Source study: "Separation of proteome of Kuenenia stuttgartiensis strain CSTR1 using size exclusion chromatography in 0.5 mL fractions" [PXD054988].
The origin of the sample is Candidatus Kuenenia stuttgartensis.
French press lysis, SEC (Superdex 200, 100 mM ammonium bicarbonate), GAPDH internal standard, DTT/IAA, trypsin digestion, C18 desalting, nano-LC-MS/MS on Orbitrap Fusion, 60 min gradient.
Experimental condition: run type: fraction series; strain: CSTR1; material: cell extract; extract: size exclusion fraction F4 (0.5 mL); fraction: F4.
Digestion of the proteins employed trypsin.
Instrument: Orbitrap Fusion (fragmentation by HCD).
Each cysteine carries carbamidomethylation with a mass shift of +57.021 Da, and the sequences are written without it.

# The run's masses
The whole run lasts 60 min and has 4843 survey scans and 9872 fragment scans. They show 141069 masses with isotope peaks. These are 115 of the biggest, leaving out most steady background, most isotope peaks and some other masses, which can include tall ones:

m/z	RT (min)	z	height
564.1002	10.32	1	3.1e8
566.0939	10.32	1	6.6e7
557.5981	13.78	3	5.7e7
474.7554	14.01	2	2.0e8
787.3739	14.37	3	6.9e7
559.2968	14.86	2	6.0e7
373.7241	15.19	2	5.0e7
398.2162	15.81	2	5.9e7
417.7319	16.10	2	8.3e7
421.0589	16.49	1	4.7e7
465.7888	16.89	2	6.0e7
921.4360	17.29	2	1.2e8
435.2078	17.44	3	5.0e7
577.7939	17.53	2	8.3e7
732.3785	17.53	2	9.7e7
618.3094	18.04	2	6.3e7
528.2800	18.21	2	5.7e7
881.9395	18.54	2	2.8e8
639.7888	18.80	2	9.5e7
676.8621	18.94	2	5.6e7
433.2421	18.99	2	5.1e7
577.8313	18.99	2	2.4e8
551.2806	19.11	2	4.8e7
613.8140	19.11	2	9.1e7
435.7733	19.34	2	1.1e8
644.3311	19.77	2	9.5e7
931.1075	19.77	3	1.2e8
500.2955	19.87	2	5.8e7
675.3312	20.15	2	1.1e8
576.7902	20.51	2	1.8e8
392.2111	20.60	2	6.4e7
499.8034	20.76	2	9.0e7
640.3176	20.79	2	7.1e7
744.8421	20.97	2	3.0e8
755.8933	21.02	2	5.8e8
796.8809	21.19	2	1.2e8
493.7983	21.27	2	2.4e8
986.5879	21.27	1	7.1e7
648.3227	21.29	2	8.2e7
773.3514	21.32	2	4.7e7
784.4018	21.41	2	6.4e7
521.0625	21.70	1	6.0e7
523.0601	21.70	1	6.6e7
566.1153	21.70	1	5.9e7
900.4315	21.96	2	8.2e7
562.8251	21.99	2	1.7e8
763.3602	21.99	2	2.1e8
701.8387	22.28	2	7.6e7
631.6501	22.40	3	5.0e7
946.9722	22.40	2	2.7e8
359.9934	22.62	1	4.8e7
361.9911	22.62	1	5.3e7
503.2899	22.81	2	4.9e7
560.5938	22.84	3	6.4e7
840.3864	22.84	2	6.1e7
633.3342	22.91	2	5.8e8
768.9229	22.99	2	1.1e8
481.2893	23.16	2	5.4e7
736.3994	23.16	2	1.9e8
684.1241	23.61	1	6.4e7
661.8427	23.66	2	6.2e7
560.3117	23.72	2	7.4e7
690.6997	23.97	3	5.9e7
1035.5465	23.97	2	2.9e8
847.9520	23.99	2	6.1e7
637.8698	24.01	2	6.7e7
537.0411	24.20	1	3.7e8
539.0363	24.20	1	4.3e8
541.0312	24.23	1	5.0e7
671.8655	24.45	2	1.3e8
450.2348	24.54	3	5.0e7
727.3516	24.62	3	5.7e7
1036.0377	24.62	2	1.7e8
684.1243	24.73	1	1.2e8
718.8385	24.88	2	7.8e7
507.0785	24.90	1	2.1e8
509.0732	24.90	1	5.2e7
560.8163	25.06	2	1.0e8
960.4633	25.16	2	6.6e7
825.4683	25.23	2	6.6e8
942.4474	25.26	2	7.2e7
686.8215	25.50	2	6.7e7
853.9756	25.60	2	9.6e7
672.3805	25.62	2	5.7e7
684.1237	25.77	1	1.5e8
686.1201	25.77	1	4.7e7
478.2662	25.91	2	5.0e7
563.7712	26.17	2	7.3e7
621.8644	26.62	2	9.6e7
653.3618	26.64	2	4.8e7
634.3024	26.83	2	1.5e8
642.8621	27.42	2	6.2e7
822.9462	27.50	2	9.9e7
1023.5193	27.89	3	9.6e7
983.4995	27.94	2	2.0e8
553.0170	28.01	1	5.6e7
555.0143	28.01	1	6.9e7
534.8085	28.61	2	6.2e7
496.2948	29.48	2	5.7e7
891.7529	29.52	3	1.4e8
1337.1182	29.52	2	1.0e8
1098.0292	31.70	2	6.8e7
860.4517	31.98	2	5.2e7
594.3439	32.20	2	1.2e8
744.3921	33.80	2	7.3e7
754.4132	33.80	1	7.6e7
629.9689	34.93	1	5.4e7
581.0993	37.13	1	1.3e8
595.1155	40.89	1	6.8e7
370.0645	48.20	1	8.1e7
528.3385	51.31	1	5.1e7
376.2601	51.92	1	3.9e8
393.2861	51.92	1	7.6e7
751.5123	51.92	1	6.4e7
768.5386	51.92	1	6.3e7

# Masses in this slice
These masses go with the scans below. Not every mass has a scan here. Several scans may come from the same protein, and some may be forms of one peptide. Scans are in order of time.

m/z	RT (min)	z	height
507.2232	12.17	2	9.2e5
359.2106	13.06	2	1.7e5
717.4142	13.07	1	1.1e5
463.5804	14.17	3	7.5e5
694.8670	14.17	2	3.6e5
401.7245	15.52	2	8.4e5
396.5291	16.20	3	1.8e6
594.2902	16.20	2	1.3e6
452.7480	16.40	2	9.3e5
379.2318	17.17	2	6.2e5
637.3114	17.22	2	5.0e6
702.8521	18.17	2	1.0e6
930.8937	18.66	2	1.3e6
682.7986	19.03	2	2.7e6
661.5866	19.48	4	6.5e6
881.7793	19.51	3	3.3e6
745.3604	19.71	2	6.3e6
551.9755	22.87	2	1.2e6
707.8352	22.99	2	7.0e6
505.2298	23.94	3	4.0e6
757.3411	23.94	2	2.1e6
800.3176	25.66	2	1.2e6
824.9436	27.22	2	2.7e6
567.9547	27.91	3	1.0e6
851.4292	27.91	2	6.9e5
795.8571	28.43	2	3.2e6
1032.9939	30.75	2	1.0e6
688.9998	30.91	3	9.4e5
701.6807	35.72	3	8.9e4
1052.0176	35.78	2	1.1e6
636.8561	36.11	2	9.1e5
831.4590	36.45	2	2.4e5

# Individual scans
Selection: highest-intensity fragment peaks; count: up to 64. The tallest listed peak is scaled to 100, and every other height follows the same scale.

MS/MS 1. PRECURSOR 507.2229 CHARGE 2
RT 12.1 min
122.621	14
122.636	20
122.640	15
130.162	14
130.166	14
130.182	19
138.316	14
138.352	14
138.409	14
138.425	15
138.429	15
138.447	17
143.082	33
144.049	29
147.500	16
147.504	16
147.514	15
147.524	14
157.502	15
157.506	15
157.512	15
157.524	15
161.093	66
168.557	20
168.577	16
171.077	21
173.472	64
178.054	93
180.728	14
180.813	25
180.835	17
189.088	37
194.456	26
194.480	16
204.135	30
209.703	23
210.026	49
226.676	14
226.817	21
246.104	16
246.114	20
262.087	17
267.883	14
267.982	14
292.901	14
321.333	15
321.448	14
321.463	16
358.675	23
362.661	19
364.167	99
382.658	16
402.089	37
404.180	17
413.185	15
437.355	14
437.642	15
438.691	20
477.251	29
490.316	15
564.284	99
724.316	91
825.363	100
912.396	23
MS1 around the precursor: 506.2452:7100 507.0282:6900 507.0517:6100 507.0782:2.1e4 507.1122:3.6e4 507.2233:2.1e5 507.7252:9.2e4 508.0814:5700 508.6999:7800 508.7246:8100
Annotated peaks: [(204.135, "y2+"), (364.167, "y3+"), (477.251, "y4+"), (564.284, "y5+"), (724.316, "y6+"), (362.661, "y6++"), (825.363, "y7+"), (413.185, "y7++"), (912.396, "y8+"), (189.088, "b2+"), (404.180, "y7-H2O++"), (171.077, "b2-H2O+"), (161.093, "a2+")]
Likeliest peptide: TSTCSICGK, probability 99%
From: Exported protein (KsCSTR_04920, Q1Q090, Kuenenia stuttgartiensis)

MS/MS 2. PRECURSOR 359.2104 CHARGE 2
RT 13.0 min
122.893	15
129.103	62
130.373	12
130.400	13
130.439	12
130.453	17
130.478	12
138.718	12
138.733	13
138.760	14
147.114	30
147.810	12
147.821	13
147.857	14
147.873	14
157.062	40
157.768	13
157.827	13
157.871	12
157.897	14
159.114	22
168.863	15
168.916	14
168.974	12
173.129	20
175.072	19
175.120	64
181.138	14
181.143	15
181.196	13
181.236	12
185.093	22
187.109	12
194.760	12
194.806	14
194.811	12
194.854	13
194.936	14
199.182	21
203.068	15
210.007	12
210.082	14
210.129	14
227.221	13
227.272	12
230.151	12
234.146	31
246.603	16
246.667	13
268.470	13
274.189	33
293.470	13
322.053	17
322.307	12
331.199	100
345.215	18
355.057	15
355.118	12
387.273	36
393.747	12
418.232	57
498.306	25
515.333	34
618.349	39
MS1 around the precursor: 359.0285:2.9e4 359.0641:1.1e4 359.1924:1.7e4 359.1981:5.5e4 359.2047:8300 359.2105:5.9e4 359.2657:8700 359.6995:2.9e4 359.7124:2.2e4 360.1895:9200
Annotated peaks: [(147.114, "y1+"), (234.146, "y2+"), (331.199, "y3+"), (418.232, "y4+"), (618.349, "y6+"), (187.109, "b2+"), (129.103, "y1-H2O+"), (159.114, "a2+")]
Likeliest peptide: VSISPSK, probability 99%
From: Similar to chromosomal condensation regulatory protein (kuste4197, Q1Q4M6, Kuenenia stuttgartiensis)

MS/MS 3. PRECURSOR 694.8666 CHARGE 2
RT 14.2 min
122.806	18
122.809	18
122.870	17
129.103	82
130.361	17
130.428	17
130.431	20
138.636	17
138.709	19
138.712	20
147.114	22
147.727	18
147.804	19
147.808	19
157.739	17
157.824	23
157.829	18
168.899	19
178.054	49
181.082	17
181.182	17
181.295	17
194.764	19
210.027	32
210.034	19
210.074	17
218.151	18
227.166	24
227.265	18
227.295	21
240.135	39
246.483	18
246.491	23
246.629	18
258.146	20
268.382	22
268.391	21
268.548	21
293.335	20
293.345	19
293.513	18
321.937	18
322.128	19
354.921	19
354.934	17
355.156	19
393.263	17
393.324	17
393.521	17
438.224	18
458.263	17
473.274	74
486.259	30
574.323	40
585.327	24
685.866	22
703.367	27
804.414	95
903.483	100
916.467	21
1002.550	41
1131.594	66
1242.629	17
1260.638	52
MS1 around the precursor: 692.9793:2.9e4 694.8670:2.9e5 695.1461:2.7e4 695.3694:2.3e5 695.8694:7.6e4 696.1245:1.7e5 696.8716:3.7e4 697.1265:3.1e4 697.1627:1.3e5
Annotated peaks: [(147.114, "y1+"), (218.151, "y2+"), (473.274, "y5+"), (574.323, "y6+"), (703.367, "y7+"), (804.414, "y8+"), (903.483, "y9+"), (1002.550, "y10+"), (1131.594, "y11+"), (1260.638, "y12+"), (258.146, "b2+"), (486.259, "b4+"), (585.327, "b5+"), (916.467, "b8+"), (1242.629, "b12+"), (129.103, "y1-H2O+"), (240.135, "b2-H2O+"), (458.263, "a4+"), (685.866, "precursor-H2O++")]
Likeliest peptide: KEEVVTETPSAAK, probability 99%
From: Exported protein (KsCSTR_04920, Q1Q090, Kuenenia stuttgartiensis)

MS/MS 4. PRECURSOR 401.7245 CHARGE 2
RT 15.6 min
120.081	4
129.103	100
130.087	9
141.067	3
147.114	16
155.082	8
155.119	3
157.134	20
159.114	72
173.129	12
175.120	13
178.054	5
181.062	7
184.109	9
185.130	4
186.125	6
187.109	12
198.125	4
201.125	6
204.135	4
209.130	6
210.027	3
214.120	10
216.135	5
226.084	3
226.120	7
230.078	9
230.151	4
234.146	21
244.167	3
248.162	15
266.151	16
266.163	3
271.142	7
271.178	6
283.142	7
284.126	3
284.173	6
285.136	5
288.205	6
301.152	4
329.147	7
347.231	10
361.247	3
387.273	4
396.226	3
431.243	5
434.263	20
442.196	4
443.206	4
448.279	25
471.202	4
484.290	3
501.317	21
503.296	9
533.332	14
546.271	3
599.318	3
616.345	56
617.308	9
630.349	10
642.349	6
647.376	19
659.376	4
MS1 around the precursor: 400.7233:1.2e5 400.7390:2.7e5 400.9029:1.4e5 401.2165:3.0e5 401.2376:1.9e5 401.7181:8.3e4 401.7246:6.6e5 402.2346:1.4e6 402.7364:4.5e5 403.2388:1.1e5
Annotated peaks: [(175.120, "y1+"), (288.205, "y2+"), (387.273, "y3+"), (501.317, "y4+"), (616.345, "y5+"), (187.109, "b2+"), (271.178, "y2-NH3+"), (484.290, "y4-NH3+"), (599.318, "y5-NH3+"), (284.126, "b3-H2O+"), (159.114, "a2+"), (329.147, "int. VDN")]
Likeliest peptide: SVDNVIR, probability 99%
From: Radical SAM core domain-containing protein (KsCSTR_04990, Q1Q080, Kuenenia stuttgartiensis)

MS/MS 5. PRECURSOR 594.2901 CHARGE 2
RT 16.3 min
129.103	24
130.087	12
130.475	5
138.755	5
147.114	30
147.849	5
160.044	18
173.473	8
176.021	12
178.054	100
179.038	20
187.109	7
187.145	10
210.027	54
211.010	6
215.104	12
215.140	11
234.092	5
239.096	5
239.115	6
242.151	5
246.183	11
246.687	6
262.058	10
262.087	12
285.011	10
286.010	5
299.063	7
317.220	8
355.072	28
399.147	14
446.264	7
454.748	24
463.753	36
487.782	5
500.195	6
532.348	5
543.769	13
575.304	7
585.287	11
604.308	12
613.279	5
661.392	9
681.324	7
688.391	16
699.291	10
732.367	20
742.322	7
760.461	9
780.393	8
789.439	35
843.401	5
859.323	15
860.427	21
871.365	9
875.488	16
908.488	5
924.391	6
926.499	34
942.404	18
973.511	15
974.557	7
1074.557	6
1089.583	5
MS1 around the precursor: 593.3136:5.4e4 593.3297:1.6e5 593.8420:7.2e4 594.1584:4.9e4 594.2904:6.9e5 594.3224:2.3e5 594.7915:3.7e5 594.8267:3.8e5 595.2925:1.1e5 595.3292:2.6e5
Annotated peaks: [(147.114, "y1+"), (246.183, "y2+"), (317.220, "y3+"), (446.264, "y4+"), (575.304, "y5+"), (688.391, "y6+"), (789.439, "y7+"), (926.499, "y8+"), (463.753, "y8++"), (543.769, "y9++"), (262.087, "b2+"), (399.147, "b3+"), (500.195, "b4+"), (613.279, "b5+"), (742.322, "b6+"), (871.365, "b7+"), (942.404, "b8+"), (129.103, "y1-H2O+"), (130.087, "y1-NH3+"), (908.488, "y8-H2O+"), (454.748, "y8-H2O++"), (924.391, "b8-H2O+"), (234.092, "a2+"), (585.287, "precursor-H2O++")]
Likeliest peptide: TCHTLEEAVK, probability 99%
From: DUF883 domain-containing protein (KsCSTR_12170, Q1PY84, Kuenenia stuttgartiensis)
Looks chimeric with: VDVDVETGKVK, charge 2, m/z 594.83; its peaks: b2+ 215.104, y5+ 532.348, y6+ 661.392, y7+ 760.461, y8+ 875.488, y9+ 974.557, y10+ 1089.583

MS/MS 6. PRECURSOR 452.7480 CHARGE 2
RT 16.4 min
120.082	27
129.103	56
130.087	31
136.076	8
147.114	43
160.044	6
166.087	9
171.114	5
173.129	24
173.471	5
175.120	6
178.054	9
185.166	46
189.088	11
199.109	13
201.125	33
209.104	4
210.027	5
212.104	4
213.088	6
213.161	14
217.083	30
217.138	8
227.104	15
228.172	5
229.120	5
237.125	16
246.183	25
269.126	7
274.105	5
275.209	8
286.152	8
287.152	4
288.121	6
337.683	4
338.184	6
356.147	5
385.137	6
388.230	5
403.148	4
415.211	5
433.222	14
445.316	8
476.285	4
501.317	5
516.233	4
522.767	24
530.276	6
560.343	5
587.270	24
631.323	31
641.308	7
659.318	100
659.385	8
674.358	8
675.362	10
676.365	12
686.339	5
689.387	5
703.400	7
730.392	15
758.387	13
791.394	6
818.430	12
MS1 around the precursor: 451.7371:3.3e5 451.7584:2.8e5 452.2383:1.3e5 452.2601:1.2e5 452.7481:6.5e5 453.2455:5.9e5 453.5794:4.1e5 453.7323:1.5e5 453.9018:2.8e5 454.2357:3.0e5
Annotated peaks: [(147.114, "y1+"), (246.183, "y2+"), (388.230, "y6++"), (286.152, "b2+"), (433.222, "b3+"), (530.276, "b4+"), (659.318, "b5+"), (758.387, "b6+"), (129.103, "y1-H2O+"), (130.087, "y1-NH3+"), (228.172, "y2-H2O+"), (269.126, "b2-NH3+"), (415.211, "b3-H2O+"), (641.308, "b5-H2O+"), (631.323, "a5+"), (730.392, "a6+"), (120.082, "immonium F")]
Likeliest peptide: ERFPEVK, probability 90%
From: Radical SAM core domain-containing protein (KsCSTR_04990, Q1Q080, Kuenenia stuttgartiensis)

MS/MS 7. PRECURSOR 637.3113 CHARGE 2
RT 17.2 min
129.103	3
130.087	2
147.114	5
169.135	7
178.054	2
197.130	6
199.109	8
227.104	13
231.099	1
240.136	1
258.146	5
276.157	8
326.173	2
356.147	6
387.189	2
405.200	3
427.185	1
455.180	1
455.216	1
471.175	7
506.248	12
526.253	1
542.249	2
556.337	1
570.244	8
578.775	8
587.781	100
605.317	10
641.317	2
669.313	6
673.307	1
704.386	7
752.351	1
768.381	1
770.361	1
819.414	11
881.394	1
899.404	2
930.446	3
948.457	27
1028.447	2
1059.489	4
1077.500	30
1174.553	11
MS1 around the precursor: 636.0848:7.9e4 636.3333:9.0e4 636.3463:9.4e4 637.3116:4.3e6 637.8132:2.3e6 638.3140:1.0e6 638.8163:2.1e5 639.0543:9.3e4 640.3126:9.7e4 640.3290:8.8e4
Annotated peaks: [(147.114, "y1+"), (276.157, "y2+"), (405.200, "y3+"), (506.248, "y4+"), (605.317, "y5+"), (704.386, "y6+"), (819.414, "y7+"), (948.457, "y8+"), (1077.500, "y9+"), (1174.553, "y10+"), (587.781, "y10++"), (197.130, "b2+"), (326.173, "b3+"), (455.216, "b4+"), (570.244, "b5+"), (669.313, "b6+"), (768.381, "b7+"), (129.103, "y1-H2O+"), (130.087, "y1-NH3+"), (258.146, "y2-H2O+"), (387.189, "y3-H2O+"), (930.446, "y8-H2O+"), (1059.489, "y9-H2O+"), (578.775, "y10-H2O++"), (169.135, "a2+"), (542.249, "a5+"), (641.317, "a6+"), (199.109, "int. PE-CO"), (227.104, "int. PE"), (231.099, "int. TE"), (356.147, "int. PEE"), (471.175, "int. PEED")]
Likeliest peptide: VPEEDVVTEEK, probability 99%
From: Exported protein (KsCSTR_04920, Q1Q090, Kuenenia stuttgartiensis)

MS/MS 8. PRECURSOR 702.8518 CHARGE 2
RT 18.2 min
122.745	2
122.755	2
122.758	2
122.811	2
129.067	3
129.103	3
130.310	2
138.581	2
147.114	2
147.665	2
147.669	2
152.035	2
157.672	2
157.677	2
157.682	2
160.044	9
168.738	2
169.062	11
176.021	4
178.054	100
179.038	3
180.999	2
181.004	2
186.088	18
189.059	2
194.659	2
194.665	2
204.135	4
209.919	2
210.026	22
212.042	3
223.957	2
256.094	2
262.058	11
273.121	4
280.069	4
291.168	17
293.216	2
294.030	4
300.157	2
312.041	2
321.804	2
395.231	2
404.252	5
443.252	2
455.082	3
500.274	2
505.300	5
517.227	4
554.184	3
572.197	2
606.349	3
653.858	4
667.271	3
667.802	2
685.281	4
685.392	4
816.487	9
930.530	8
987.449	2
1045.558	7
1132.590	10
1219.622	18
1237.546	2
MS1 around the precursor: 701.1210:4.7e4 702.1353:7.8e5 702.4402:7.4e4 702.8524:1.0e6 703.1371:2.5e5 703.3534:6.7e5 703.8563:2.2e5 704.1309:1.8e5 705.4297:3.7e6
Annotated peaks: [(147.114, "y1+"), (204.135, "y2+"), (291.168, "y3+"), (404.252, "y4+"), (505.300, "y5+"), (606.349, "y6+"), (816.487, "y8+"), (930.530, "y9+"), (1045.558, "y10+"), (1132.590, "y11+"), (1219.622, "y12+"), (186.088, "b2+"), (273.121, "b3+"), (129.103, "y1-H2O+"), (685.392, "y7-H2O+"), (169.062, "b2-NH3+"), (256.094, "b3-NH3+"), (572.197, "b6-NH3+"), (685.281, "b7-NH3+"), (300.157, "int. PTT"), (500.274, "int. PTTIS")]
Likeliest peptide: GQSSDNLPTTISGK, probability 99%
From: Asl1-like glycosyl hydrolase catalytic domain-containing protein (KsCSTR_38890, Q1PUP1, Kuenenia stuttgartiensis)

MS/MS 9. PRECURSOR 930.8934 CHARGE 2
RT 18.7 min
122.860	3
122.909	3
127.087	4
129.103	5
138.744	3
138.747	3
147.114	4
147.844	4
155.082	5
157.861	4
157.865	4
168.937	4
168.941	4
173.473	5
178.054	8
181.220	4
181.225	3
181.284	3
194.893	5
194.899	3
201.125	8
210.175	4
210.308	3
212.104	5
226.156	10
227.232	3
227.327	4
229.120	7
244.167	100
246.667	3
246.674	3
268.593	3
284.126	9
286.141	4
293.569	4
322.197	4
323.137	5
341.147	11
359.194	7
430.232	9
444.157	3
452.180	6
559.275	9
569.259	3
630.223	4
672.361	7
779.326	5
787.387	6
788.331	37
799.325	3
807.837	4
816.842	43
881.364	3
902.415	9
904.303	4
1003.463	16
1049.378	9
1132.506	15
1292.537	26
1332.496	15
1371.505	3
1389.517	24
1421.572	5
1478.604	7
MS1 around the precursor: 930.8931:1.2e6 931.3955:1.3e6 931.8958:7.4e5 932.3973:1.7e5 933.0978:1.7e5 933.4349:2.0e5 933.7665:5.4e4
Annotated peaks: [(147.114, "y1+"), (244.167, "y2+"), (359.194, "y3+"), (430.232, "y4+"), (559.275, "y5+"), (672.361, "y6+"), (787.387, "y7+"), (902.415, "y8+"), (1003.463, "y9+"), (1132.506, "y10+"), (1292.537, "y11+"), (1421.572, "y12+"), (1478.604, "y13+"), (788.331, "y14++"), (816.842, "y15++"), (881.364, "y16++"), (229.120, "b2+"), (286.141, "b3+"), (569.259, "b6+"), (129.103, "y1-H2O+"), (226.156, "y2-H2O+"), (779.326, "y14-H2O++"), (807.837, "y15-H2O++"), (201.125, "a2+"), (127.087, "int. GP-CO"), (155.082, "int. GP"), (212.104, "int. GPG"), (284.126, "int. EGP"), (341.147, "int. EGPG"), (444.157, "int. PGEC")]
Likeliest peptide: VEGPGECETDDIEADPK, probability 99%
From: Similar to chromosomal condensation regulatory protein (kuste4197, Q1Q4M6, Kuenenia stuttgartiensis)

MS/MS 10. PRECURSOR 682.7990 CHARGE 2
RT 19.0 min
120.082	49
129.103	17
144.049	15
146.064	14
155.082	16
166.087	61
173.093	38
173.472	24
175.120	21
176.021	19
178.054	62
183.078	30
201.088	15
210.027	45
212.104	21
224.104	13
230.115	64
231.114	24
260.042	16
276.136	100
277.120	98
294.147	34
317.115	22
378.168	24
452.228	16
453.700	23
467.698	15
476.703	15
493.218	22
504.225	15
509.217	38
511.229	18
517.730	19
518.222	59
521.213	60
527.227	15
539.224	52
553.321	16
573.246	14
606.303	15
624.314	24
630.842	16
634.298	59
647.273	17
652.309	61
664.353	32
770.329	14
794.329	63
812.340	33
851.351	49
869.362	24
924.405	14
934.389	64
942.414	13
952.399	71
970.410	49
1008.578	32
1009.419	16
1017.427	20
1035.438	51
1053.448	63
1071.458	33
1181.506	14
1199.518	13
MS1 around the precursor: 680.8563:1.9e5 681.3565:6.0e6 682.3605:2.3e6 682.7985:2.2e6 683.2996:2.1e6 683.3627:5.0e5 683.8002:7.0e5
Annotated peaks: [(166.087, "y1+"), (294.147, "y2+"), (201.088, "b2+"), (539.224, "b6+"), (652.309, "b7+"), (812.340, "b8+"), (869.362, "b9+"), (970.410, "b10+"), (1071.458, "b11+"), (1199.518, "b12+"), (276.136, "y2-H2O+"), (277.120, "y2-NH3+"), (378.168, "y3-NH3+"), (183.078, "b2-H2O+"), (521.213, "b6-H2O+"), (634.298, "b7-H2O+"), (794.329, "b8-H2O+"), (851.351, "b9-H2O+"), (952.399, "b10-H2O+"), (476.703, "b10-H2O++"), (1053.448, "b11-H2O+"), (527.227, "b11-H2O++"), (1181.506, "b12-H2O+"), (173.093, "a2+"), (230.115, "a3+"), (511.229, "a6+"), (624.314, "a7+"), (942.414, "a10+"), (120.082, "immonium F")]
Likeliest peptide: EAGSGHICGTTQF, probability 99%
From: Exported protein (KsCSTR_04920, Q1Q090, Kuenenia stuttgartiensis)

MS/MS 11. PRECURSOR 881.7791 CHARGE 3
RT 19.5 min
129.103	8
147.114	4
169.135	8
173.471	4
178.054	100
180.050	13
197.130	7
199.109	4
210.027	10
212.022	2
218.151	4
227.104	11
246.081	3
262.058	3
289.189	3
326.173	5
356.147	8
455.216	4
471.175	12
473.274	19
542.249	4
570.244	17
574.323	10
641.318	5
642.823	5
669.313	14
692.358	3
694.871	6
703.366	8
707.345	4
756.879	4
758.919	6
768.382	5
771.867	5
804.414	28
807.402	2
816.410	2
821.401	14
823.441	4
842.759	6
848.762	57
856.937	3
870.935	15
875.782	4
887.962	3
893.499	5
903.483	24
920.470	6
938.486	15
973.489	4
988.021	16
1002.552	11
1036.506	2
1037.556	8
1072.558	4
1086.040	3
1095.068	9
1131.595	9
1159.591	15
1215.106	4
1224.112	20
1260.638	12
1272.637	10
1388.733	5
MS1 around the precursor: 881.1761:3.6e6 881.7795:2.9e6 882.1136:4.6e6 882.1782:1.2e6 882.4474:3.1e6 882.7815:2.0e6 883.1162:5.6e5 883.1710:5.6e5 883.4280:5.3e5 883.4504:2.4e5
Compared with scan 3, this peptide measures about 1254.60 Da heavier. The peaks in common include scan 3's y5+, y6+, y7+, y8+, y9+, y10+, y11+ and y12+.
Annotated peaks: [(147.114, "y1+"), (218.151, "y2+"), (289.189, "y3+"), (473.274, "y5+"), (574.323, "y6+"), (703.366, "y7+"), (804.414, "y8+"), (903.483, "y9+"), (1002.552, "y10+"), (1131.595, "y11+"), (1260.638, "y12+"), (1388.733, "y13+"), (694.871, "y13++"), (758.919, "y14++"), (823.441, "y15++"), (887.962, "y16++"), (938.486, "y17++"), (988.021, "y18++"), (1037.556, "y19++"), (1095.068, "y20++"), (1159.591, "y21++"), (1224.112, "y22++"), (816.410, "y22+++"), (1272.637, "y23++"), (848.762, "y23+++"), (197.130, "b2+"), (326.173, "b3+"), (455.216, "b4+"), (570.244, "b5+"), (669.313, "b6+"), (768.382, "b7+"), (692.358, "b12++"), (756.879, "b13++"), (821.401, "b14++"), (870.935, "b15++"), (920.470, "b16++"), (1086.040, "b19++"), (129.103, "y1-H2O+"), (1215.106, "y22-H2O++"), (169.135, "a2+"), (542.249, "a5+"), (641.318, "a6+"), (875.782, "precursor-H2O+++"), (199.109, "int. TP"), (227.104, "int. PE"), (356.147, "int. PEE"), (471.175, "int. PEED")]
Likeliest peptide: VPEEDVVTEEKKEEVVTETPSAAK, probability 99%
From: Exported protein (KsCSTR_04920, Q1Q090, Kuenenia stuttgartiensis)

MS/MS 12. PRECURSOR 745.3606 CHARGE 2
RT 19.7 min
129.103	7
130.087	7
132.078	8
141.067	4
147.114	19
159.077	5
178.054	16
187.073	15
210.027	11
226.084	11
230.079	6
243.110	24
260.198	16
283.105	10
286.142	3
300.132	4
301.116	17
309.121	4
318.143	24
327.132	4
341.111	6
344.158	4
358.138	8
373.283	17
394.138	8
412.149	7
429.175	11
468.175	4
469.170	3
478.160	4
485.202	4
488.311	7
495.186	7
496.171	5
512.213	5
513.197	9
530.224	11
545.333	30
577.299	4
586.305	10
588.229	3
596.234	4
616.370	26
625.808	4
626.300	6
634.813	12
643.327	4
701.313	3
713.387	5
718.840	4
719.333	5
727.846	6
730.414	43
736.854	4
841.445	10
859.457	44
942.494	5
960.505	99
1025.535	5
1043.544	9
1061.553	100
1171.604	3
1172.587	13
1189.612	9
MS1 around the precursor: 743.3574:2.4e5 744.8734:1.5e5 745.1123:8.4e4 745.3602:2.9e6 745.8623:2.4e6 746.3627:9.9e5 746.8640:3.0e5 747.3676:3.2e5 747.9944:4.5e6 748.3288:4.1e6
Annotated peaks: [(147.114, "y1+"), (260.198, "y2+"), (373.283, "y3+"), (488.311, "y4+"), (545.333, "y5+"), (616.370, "y6+"), (730.414, "y7+"), (859.457, "y8+"), (960.505, "y9+"), (1061.553, "y10+"), (1189.612, "y11+"), (187.073, "b2+"), (301.116, "b3+"), (429.175, "b4+"), (530.224, "b5+"), (129.103, "y1-H2O+"), (130.087, "y1-NH3+"), (713.387, "y7-NH3+"), (841.445, "y8-H2O+"), (942.494, "y9-H2O+"), (1043.544, "y10-H2O+"), (1171.604, "y11-H2O+"), (1172.587, "y11-NH3+"), (586.305, "y11-H2O++"), (643.327, "y12-H2O++"), (283.105, "b3-H2O+"), (412.149, "b4-NH3+"), (512.213, "b5-H2O+"), (513.197, "b5-NH3+"), (159.077, "a2+"), (736.854, "precursor-NH3++"), (230.079, "int. DN"), (243.110, "int. NQ"), (286.142, "int. GDL"), (344.158, "int. NQT"), (358.138, "int. DNQ")]
Likeliest peptide: ADNQTTENAGDLLK, probability 99%
From: DUF883 domain-containing protein (KsCSTR_12170, Q1PY84, Kuenenia stuttgartiensis)

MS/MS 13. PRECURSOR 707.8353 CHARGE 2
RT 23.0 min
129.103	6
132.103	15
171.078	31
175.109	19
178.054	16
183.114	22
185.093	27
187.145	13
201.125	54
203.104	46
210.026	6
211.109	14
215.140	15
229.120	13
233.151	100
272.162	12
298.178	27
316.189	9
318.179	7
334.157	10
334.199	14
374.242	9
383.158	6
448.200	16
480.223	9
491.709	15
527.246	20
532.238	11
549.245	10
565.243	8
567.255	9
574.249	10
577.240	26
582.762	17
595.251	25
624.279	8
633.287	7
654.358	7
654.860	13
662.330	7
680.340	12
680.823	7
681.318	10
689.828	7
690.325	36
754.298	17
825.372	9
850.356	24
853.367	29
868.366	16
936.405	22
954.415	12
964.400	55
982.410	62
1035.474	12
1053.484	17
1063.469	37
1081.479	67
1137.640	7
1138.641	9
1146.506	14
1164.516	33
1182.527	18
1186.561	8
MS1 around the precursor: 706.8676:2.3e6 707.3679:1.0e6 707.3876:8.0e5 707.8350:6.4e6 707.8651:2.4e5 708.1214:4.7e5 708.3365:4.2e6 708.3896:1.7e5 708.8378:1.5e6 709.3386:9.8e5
Annotated peaks: [(132.103, "y1+"), (233.151, "y2+"), (334.199, "y3+"), (1186.561, "y11+"), (229.120, "b2+"), (595.251, "b6+"), (868.366, "b8+"), (982.410, "b9+"), (491.709, "b9++"), (1081.479, "b10+"), (1182.527, "b11+"), (215.140, "y2-H2O+"), (316.189, "y3-H2O+"), (211.109, "b2-H2O+"), (383.158, "b4-H2O+"), (577.240, "b6-H2O+"), (690.325, "b7-H2O+"), (850.356, "b8-H2O+"), (964.400, "b9-H2O+"), (1063.469, "b10-H2O+"), (532.238, "b10-H2O++"), (1164.516, "b11-H2O+"), (582.762, "b11-H2O++"), (633.287, "b12-H2O++"), (201.125, "a2+"), (567.255, "a6+"), (954.415, "a9+"), (1053.484, "a10+"), (175.109, "int. TT-CO"), (185.093, "int. TT-H2O"), (203.104, "int. TT")]
Likeliest peptide: EVGDGHICNVTTL, probability 99%
From: Exported protein (KsCSTR_04920, Q1Q090, Kuenenia stuttgartiensis)

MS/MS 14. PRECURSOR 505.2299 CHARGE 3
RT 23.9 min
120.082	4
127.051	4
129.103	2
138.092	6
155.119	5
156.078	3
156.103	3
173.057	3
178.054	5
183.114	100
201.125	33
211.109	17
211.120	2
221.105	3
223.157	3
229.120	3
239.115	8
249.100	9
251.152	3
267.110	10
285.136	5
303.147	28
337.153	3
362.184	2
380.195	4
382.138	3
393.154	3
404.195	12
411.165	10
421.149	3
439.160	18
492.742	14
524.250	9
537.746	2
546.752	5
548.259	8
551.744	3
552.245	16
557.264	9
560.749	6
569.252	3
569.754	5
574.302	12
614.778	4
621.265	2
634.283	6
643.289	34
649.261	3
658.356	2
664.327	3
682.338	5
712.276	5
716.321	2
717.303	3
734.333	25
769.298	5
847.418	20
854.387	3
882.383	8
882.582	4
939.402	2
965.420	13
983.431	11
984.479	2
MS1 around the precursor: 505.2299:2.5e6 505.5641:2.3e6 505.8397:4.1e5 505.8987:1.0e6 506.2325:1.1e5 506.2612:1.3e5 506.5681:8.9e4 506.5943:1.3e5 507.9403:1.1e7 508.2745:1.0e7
Annotated peaks: [(303.147, "y2+"), (404.195, "y3+"), (574.302, "y5+"), (734.333, "y6+"), (847.418, "y7+"), (984.479, "y8+"), (492.742, "y8++"), (557.264, "y9++"), (614.778, "y10++"), (643.289, "y11++"), (229.120, "b2+"), (285.136, "y2-H2O+"), (716.321, "y6-H2O+"), (548.259, "y9-H2O++"), (634.283, "y11-H2O++"), (211.109, "b2-H2O+"), (649.261, "b6-H2O+"), (201.125, "a2+"), (173.057, "int. GD"), (211.120, "int. TH-CO"), (221.105, "int. TH-H2O"), (223.157, "int. HI-CO"), (239.115, "int. TH"), (249.100, "int. EH-H2O"), (251.152, "int. HI"), (267.110, "int. EH"), (362.184, "int. EHI-H2O"), (380.195, "int. EHI"), (382.138, "int. DEH"), (439.160, "int. GDEH"), (120.082, "immonium F")]
Likeliest peptide: EVGDEHICGLTHF, probability 99%
From: Exported protein (KsCSTR_04920, Q1Q090, Kuenenia stuttgartiensis)

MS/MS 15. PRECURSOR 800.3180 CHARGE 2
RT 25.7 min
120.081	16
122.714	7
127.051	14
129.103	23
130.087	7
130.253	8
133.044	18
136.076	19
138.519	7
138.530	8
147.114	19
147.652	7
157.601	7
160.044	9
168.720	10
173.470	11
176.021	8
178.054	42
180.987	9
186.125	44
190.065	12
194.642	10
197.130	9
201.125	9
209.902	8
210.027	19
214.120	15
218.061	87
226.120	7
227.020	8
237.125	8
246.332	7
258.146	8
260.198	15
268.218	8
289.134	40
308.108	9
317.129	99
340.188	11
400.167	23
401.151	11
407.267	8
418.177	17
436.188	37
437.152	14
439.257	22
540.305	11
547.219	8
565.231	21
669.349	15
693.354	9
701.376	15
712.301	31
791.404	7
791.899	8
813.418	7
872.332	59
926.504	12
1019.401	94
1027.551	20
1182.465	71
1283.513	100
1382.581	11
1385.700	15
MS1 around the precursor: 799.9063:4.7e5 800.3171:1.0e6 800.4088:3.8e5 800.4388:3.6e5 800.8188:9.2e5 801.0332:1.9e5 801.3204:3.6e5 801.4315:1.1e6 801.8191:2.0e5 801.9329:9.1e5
Annotated peaks: [(147.114, "y1+"), (436.188, "y3+"), (565.231, "y4+"), (712.301, "y5+"), (872.332, "y6+"), (1019.401, "y7+"), (1182.465, "y8+"), (1283.513, "y9+"), (1382.581, "y10+"), (218.061, "b2+"), (317.129, "b3+"), (418.177, "b4+"), (129.103, "y1-H2O+"), (130.087, "y1-NH3+"), (258.146, "y2-H2O+"), (547.219, "y4-H2O+"), (400.167, "b4-H2O+"), (133.044, "a1+"), (190.065, "a2+"), (289.134, "a3+"), (201.125, "int. VT"), (308.108, "int. FC"), (437.152, "int. CFE"), (120.081, "immonium F"), (136.076, "immonium Y")]
Likeliest peptide: CGVTYFCFECEK, probability 99%
From: Exported protein (KsCSTR_04920, Q1Q090, Kuenenia stuttgartiensis)

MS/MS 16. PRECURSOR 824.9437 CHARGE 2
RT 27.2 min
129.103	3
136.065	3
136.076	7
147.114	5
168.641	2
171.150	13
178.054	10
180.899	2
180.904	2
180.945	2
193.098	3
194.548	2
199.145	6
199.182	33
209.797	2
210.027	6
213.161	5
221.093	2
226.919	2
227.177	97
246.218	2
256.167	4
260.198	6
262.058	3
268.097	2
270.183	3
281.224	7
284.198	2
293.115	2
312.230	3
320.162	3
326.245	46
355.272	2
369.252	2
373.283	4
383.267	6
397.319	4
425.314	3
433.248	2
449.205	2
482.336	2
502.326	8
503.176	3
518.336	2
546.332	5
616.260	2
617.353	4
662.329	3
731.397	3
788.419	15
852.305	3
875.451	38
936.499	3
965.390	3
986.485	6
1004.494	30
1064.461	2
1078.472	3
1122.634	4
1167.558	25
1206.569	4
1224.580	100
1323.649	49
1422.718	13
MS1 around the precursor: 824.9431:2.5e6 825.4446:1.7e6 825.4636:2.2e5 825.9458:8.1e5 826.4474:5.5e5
Annotated peaks: [(147.114, "y1+"), (260.198, "y2+"), (373.283, "y3+"), (502.326, "y4+"), (617.353, "y5+"), (731.397, "y6+"), (788.419, "y7+"), (875.451, "y8+"), (1004.494, "y9+"), (1167.558, "y10+"), (1224.580, "y11+"), (1323.649, "y12+"), (662.329, "y12++"), (1422.718, "y13+"), (227.177, "b2+"), (326.245, "b3+"), (425.314, "b4+"), (482.336, "b5+"), (129.103, "y1-H2O+"), (355.272, "y3-H2O+"), (986.485, "y9-H2O+"), (1206.569, "y11-H2O+"), (199.182, "a2+"), (397.319, "a4+"), (171.150, "int. VV-CO"), (193.098, "int. GY-CO"), (199.145, "int. VV"), (213.161, "int. LV"), (221.093, "int. GY"), (256.167, "int. VVG"), (293.115, "int. YE"), (312.230, "int. LVV"), (320.162, "int. VGY"), (369.252, "int. LVVG"), (449.205, "int. VGYE"), (136.076, "immonium Y")]
Likeliest peptide: LLVVGYESGNDEILK, probability 99%
From: Radical SAM core domain-containing protein (KsCSTR_04990, Q1Q080, Kuenenia stuttgartiensis)

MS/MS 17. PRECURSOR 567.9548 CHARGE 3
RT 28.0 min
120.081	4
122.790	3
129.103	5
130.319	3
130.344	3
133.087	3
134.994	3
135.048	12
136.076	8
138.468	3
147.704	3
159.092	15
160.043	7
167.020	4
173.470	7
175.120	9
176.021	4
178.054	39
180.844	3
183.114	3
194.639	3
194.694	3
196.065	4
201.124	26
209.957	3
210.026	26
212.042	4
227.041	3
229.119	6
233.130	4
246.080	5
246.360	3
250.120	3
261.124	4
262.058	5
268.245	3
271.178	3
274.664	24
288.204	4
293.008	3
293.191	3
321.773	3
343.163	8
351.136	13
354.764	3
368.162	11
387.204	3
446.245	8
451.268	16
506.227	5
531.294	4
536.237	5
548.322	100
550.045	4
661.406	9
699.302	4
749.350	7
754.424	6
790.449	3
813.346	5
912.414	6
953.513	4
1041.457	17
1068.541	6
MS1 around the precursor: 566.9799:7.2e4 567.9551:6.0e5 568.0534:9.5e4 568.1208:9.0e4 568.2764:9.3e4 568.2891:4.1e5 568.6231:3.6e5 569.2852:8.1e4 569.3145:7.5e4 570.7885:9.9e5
Annotated peaks: [(175.120, "y1+"), (288.204, "y2+"), (451.268, "y3+"), (548.322, "y4+"), (274.664, "y4++"), (661.406, "y5+"), (790.449, "y6+"), (953.513, "y7+"), (1068.541, "y8+"), (229.119, "b2+"), (343.163, "b3+"), (506.227, "b4+"), (749.350, "b6+"), (912.414, "b7+"), (1041.457, "b8+"), (271.178, "y2-NH3+"), (531.294, "y4-NH3+"), (201.124, "a2+"), (233.130, "int. PY-CO"), (261.124, "int. PY"), (536.237, "int. KDYE"), (136.076, "immonium Y")]
Likeliest peptide: DLNYKDYEIPYLR, probability 99%
From: Radical SAM core domain-containing protein (KsCSTR_04990, Q1Q080, Kuenenia stuttgartiensis)

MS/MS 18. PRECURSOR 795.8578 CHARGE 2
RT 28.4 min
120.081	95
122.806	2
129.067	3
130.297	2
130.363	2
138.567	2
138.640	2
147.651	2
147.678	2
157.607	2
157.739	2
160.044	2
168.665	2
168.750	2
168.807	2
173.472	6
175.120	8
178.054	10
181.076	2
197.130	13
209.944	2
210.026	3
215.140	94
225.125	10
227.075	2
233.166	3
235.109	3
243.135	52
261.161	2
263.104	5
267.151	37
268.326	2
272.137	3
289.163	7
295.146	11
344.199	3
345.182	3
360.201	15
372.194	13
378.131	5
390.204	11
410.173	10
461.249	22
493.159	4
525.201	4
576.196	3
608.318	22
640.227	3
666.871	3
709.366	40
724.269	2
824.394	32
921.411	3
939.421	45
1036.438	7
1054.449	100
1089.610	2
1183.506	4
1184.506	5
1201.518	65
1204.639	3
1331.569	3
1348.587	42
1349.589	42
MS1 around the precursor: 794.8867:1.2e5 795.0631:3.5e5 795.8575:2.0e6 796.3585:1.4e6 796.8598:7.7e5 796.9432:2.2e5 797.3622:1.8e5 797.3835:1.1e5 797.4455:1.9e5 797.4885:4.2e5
Annotated peaks: [(175.120, "y1+"), (289.163, "y2+"), (360.201, "y3+"), (461.249, "y4+"), (608.318, "y5+"), (709.366, "y6+"), (824.394, "y7+"), (939.421, "y8+"), (1054.449, "y9+"), (1201.518, "y10+"), (1348.587, "y11+"), (243.135, "b2+"), (390.204, "b3+"), (272.137, "y2-NH3+"), (921.411, "y8-H2O+"), (1036.438, "y9-H2O+"), (1183.506, "y10-H2O+"), (1331.569, "y11-NH3+"), (225.125, "b2-H2O+"), (372.194, "b3-H2O+"), (215.140, "a2+"), (233.166, "int. IF-CO"), (235.109, "int. FD-CO"), (261.161, "int. IF"), (263.104, "int. FD"), (267.151, "int. FF-CO"), (295.146, "int. FF"), (378.131, "int. FDD"), (410.173, "int. FFD"), (493.159, "int. FDDD"), (525.201, "int. FFDD"), (120.081, "immonium F"), (1184.506, "y10-H2O+ M+1"), (1349.589, "y11+ M+1")]
Likeliest peptide: EIFFDDDTFTANR, probability 99%
From: Radical SAM core domain-containing protein (KsCSTR_04990, Q1Q080, Kuenenia stuttgartiensis)

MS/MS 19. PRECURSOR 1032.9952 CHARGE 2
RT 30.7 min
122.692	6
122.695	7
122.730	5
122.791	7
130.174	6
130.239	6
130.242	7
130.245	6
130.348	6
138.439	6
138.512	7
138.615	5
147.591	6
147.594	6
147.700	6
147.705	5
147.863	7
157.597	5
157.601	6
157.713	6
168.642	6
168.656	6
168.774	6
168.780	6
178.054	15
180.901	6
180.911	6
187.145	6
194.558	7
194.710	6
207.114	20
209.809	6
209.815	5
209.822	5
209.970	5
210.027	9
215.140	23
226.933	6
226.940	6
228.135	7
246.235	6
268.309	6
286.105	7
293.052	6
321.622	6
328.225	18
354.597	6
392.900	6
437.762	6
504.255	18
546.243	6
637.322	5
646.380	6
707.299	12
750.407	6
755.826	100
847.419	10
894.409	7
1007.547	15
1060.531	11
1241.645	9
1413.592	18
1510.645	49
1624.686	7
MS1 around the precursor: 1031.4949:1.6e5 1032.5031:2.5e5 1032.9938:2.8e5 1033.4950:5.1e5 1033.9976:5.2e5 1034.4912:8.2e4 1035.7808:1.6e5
Annotated peaks: [(504.255, "y6+"), (894.409, "y9+"), (1413.592, "y13+"), (707.299, "y13++"), (1510.645, "y14+"), (755.826, "y14++"), (1624.686, "y15+"), (215.140, "b2+"), (328.225, "b3+"), (187.145, "a2+"), (228.135, "int. LN")]
Likeliest peptide: TLLLNPPCFDQFDGGAGSR, probability 90%
From: Radical SAM core domain-containing protein (KsCSTR_04990, Q1Q080, Kuenenia stuttgartiensis)

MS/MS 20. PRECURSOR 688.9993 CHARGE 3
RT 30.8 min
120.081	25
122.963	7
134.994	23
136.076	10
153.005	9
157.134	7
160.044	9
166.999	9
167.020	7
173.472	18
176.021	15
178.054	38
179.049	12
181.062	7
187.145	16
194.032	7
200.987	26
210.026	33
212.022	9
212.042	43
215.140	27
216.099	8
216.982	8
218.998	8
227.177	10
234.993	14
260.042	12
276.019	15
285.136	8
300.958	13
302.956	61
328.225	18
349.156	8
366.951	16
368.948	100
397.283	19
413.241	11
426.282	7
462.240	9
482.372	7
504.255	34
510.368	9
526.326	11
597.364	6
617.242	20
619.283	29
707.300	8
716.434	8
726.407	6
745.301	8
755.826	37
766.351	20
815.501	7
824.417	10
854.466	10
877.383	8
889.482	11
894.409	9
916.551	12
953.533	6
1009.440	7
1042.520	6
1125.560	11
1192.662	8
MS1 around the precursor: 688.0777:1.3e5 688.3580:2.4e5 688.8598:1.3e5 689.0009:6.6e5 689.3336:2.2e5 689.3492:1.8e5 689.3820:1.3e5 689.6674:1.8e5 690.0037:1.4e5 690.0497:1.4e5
Same neutral mass as scan 19, at another charge and at about the same time. The peaks in common include scan 19's b2+, b3+, y6+, y9+, y13++ and y14++.
Annotated peaks: [(504.255, "y6+"), (619.283, "y7+"), (766.351, "y8+"), (894.409, "y9+"), (1009.440, "y10+"), (707.300, "y13++"), (755.826, "y14++"), (215.140, "b2+"), (328.225, "b3+"), (877.383, "y9-NH3+"), (187.145, "a2+"), (216.099, "int. AGS"), (617.242, "int. PPCFD"), (745.301, "int. PPCFDQ"), (120.081, "immonium F")]
Likeliest peptide: TLLLNPPCFDQFDGGAGSR, probability 99%
From: Radical SAM core domain-containing protein (KsCSTR_04990, Q1Q080, Kuenenia stuttgartiensis)
Looks chimeric with: AIFETVETIVVR, charge 2, m/z 688.89; its peaks: y6+ 716.434, y7+ 815.501, y8+ 916.551, y10+ 1192.662

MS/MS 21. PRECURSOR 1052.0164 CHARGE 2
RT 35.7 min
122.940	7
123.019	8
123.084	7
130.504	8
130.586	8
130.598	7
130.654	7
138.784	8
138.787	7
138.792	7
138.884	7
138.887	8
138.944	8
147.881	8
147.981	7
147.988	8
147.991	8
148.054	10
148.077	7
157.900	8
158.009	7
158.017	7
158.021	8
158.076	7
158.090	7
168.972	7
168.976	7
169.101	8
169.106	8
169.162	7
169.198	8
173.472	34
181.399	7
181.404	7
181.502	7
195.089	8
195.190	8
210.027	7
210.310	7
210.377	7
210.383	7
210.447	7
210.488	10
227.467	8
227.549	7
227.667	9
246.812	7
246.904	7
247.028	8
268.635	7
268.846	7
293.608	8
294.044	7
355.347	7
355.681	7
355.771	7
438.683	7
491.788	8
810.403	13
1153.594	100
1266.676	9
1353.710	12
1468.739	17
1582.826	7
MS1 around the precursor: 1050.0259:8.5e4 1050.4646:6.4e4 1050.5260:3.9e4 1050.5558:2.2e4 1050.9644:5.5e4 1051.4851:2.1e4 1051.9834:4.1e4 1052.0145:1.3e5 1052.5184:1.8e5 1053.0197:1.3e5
Annotated peaks: [(810.403, "y6+"), (1153.594, "y9+"), (1266.676, "y10+"), (1353.710, "y11+"), (1468.739, "y12+")]
Likeliest peptide: GFTTDLDSLPFVTEIYER, probability 90%
From: Radical SAM core domain-containing protein (KsCSTR_04990, Q1Q080, Kuenenia stuttgartiensis)

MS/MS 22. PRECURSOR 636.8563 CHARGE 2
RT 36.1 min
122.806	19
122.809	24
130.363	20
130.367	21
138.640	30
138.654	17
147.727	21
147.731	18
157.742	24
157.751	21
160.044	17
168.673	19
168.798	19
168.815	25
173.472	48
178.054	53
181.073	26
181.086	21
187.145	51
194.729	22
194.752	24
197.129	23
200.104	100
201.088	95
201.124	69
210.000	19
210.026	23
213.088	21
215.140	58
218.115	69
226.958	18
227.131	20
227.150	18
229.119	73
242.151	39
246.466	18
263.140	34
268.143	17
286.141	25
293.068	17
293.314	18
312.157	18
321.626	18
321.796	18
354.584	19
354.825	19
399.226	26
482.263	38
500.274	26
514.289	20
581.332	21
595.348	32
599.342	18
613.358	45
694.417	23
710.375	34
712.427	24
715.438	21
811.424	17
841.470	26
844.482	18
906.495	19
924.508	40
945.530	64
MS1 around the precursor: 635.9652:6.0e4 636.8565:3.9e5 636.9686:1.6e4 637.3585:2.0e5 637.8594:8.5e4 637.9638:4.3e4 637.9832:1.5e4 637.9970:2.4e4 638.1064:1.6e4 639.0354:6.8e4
Annotated peaks: [(715.438, "y7+"), (844.482, "y8+"), (945.530, "y9+"), (229.119, "b2+"), (514.289, "y10-NH3++"), (710.375, "b7-H2O+"), (201.124, "a2+")]
Likeliest peptide: DLVTEIGDIIGK, probability 90%
From: NAD(P)-binding domain-containing protein (KSMBR1_3617, Q1Q0I9, Kuenenia stuttgartiensis)

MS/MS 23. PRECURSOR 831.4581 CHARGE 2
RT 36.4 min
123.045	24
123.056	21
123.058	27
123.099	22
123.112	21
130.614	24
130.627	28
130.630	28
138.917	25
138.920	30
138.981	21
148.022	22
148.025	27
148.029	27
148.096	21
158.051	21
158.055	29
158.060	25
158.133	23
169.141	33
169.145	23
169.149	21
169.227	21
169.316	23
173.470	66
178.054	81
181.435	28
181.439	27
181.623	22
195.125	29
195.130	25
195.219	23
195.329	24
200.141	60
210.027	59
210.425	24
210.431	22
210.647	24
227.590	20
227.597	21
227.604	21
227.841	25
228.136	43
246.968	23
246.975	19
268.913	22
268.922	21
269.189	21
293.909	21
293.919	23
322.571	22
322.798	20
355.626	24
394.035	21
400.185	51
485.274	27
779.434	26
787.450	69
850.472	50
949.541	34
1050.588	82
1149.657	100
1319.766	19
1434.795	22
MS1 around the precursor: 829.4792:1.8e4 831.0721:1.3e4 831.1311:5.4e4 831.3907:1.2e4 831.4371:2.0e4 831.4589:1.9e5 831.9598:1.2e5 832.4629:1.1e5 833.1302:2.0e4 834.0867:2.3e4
Annotated peaks: [(779.434, "y7+"), (850.472, "y8+"), (949.541, "y9+"), (1050.588, "y10+"), (1149.657, "y11+"), (1319.766, "y13+"), (1434.795, "y14+"), (228.136, "b2+"), (400.185, "b4+"), (200.141, "a2+")]
Likeliest peptide: NLDGIVTVASLADVFK, probability 99%
From: SSD domain-containing protein (kustb0226, Q1PUR2, Kuenenia stuttgartiensis)

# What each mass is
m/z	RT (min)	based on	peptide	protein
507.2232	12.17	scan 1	TSTCSICGK	Exported protein (Q1Q090)
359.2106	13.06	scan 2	VSISPSK	Similar to chromosomal condensation regulatory protein (Q1Q4M6)
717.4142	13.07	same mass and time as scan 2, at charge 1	VSISPSK	Similar to chromosomal condensation regulatory protein (Q1Q4M6)
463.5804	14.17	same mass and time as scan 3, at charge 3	KEEVVTETPSAAK	Exported protein (Q1Q090)
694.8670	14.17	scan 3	KEEVVTETPSAAK	Exported protein (Q1Q090)
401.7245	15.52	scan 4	SVDNVIR	Radical SAM core domain-containing protein (Q1Q080)
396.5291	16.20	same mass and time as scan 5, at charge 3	TCHTLEEAVK	DUF883 domain-containing protein (Q1PY84)
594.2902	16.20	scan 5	TCHTLEEAVK	DUF883 domain-containing protein (Q1PY84)
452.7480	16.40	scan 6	ERFPEVK	Radical SAM core domain-containing protein (Q1Q080)
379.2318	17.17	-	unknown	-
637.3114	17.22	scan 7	VPEEDVVTEEK	Exported protein (Q1Q090)
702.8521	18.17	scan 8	GQSSDNLPTTISGK	Asl1-like glycosyl hydrolase catalytic domain-containing protein (Q1PUP1)
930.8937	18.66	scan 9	VEGPGECETDDIEADPK	Similar to chromosomal condensation regulatory protein (Q1Q4M6)
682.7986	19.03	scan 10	EAGSGHICGTTQF	Exported protein (Q1Q090)
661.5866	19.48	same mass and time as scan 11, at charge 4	VPEEDVVTEEKKEEVVTETPSAAK	Exported protein (Q1Q090)
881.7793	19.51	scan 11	VPEEDVVTEEKKEEVVTETPSAAK	Exported protein (Q1Q090)
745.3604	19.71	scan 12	ADNQTTENAGDLLK	DUF883 domain-containing protein (Q1PY84)
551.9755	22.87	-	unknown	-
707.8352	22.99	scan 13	EVGDGHICNVTTL	Exported protein (Q1Q090)
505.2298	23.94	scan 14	EVGDEHICGLTHF	Exported protein (Q1Q090)
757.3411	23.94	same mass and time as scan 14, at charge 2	EVGDEHICGLTHF	Exported protein (Q1Q090)
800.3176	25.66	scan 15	CGVTYFCFECEK	Exported protein (Q1Q090)
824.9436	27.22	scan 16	LLVVGYESGNDEILK	Radical SAM core domain-containing protein (Q1Q080)
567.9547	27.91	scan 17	DLNYKDYEIPYLR	Radical SAM core domain-containing protein (Q1Q080)
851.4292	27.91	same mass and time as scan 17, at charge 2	DLNYKDYEIPYLR	Radical SAM core domain-containing protein (Q1Q080)
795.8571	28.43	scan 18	EIFFDDDTFTANR	Radical SAM core domain-containing protein (Q1Q080)
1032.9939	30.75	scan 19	TLLLNPPCFDQFDGGAGSR	Radical SAM core domain-containing protein (Q1Q080)
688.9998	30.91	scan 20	TLLLNPPCFDQFDGGAGSR	Radical SAM core domain-containing protein (Q1Q080)
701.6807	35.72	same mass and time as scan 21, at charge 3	GFTTDLDSLPFVTEIYER	Radical SAM core domain-containing protein (Q1Q080)
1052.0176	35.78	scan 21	GFTTDLDSLPFVTEIYER	Radical SAM core domain-containing protein (Q1Q080)
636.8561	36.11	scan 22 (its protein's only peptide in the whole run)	DLVTEIGDIIGK	NAD(P)-binding domain-containing protein (Q1Q0I9) (rests on one peptide)
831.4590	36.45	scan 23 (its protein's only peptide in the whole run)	NLDGIVTVASLADVFK	SSD domain-containing protein (Q1PUR2) (rests on one peptide)

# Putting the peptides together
- Scans 1, 3, 7, 10, 11, 13, 14 and 15: 8 peptides of Exported protein (KsCSTR_04920, Q1Q090, Kuenenia stuttgartiensis). These scans cover residues 101-124, 132-140, 160-172, 198-210, 236-248 and 262-273 of its 282 residues.
- Scans 2 and 9: 2 peptides of Similar to chromosomal condensation regulatory protein (kuste4197, Q1Q4M6, Kuenenia stuttgartiensis). These scans cover residues 517-533 and 574-580 of its 620 residues.
- Scans 4, 6, 16, 17, 18, 19, 20 and 21: 7 peptides of Radical SAM core domain-containing protein (KsCSTR_04990, Q1Q080, Kuenenia stuttgartiensis). These scans cover residues 5-23, 165-195, 229-235, 242-261 and 301-315 of its 477 residues.
- Scans 5 and 12: 2 peptides of DUF883 domain-containing protein (KsCSTR_12170, Q1PY84, Kuenenia stuttgartiensis). These scans cover residues 2-15 and 63-72 of its 118 residues.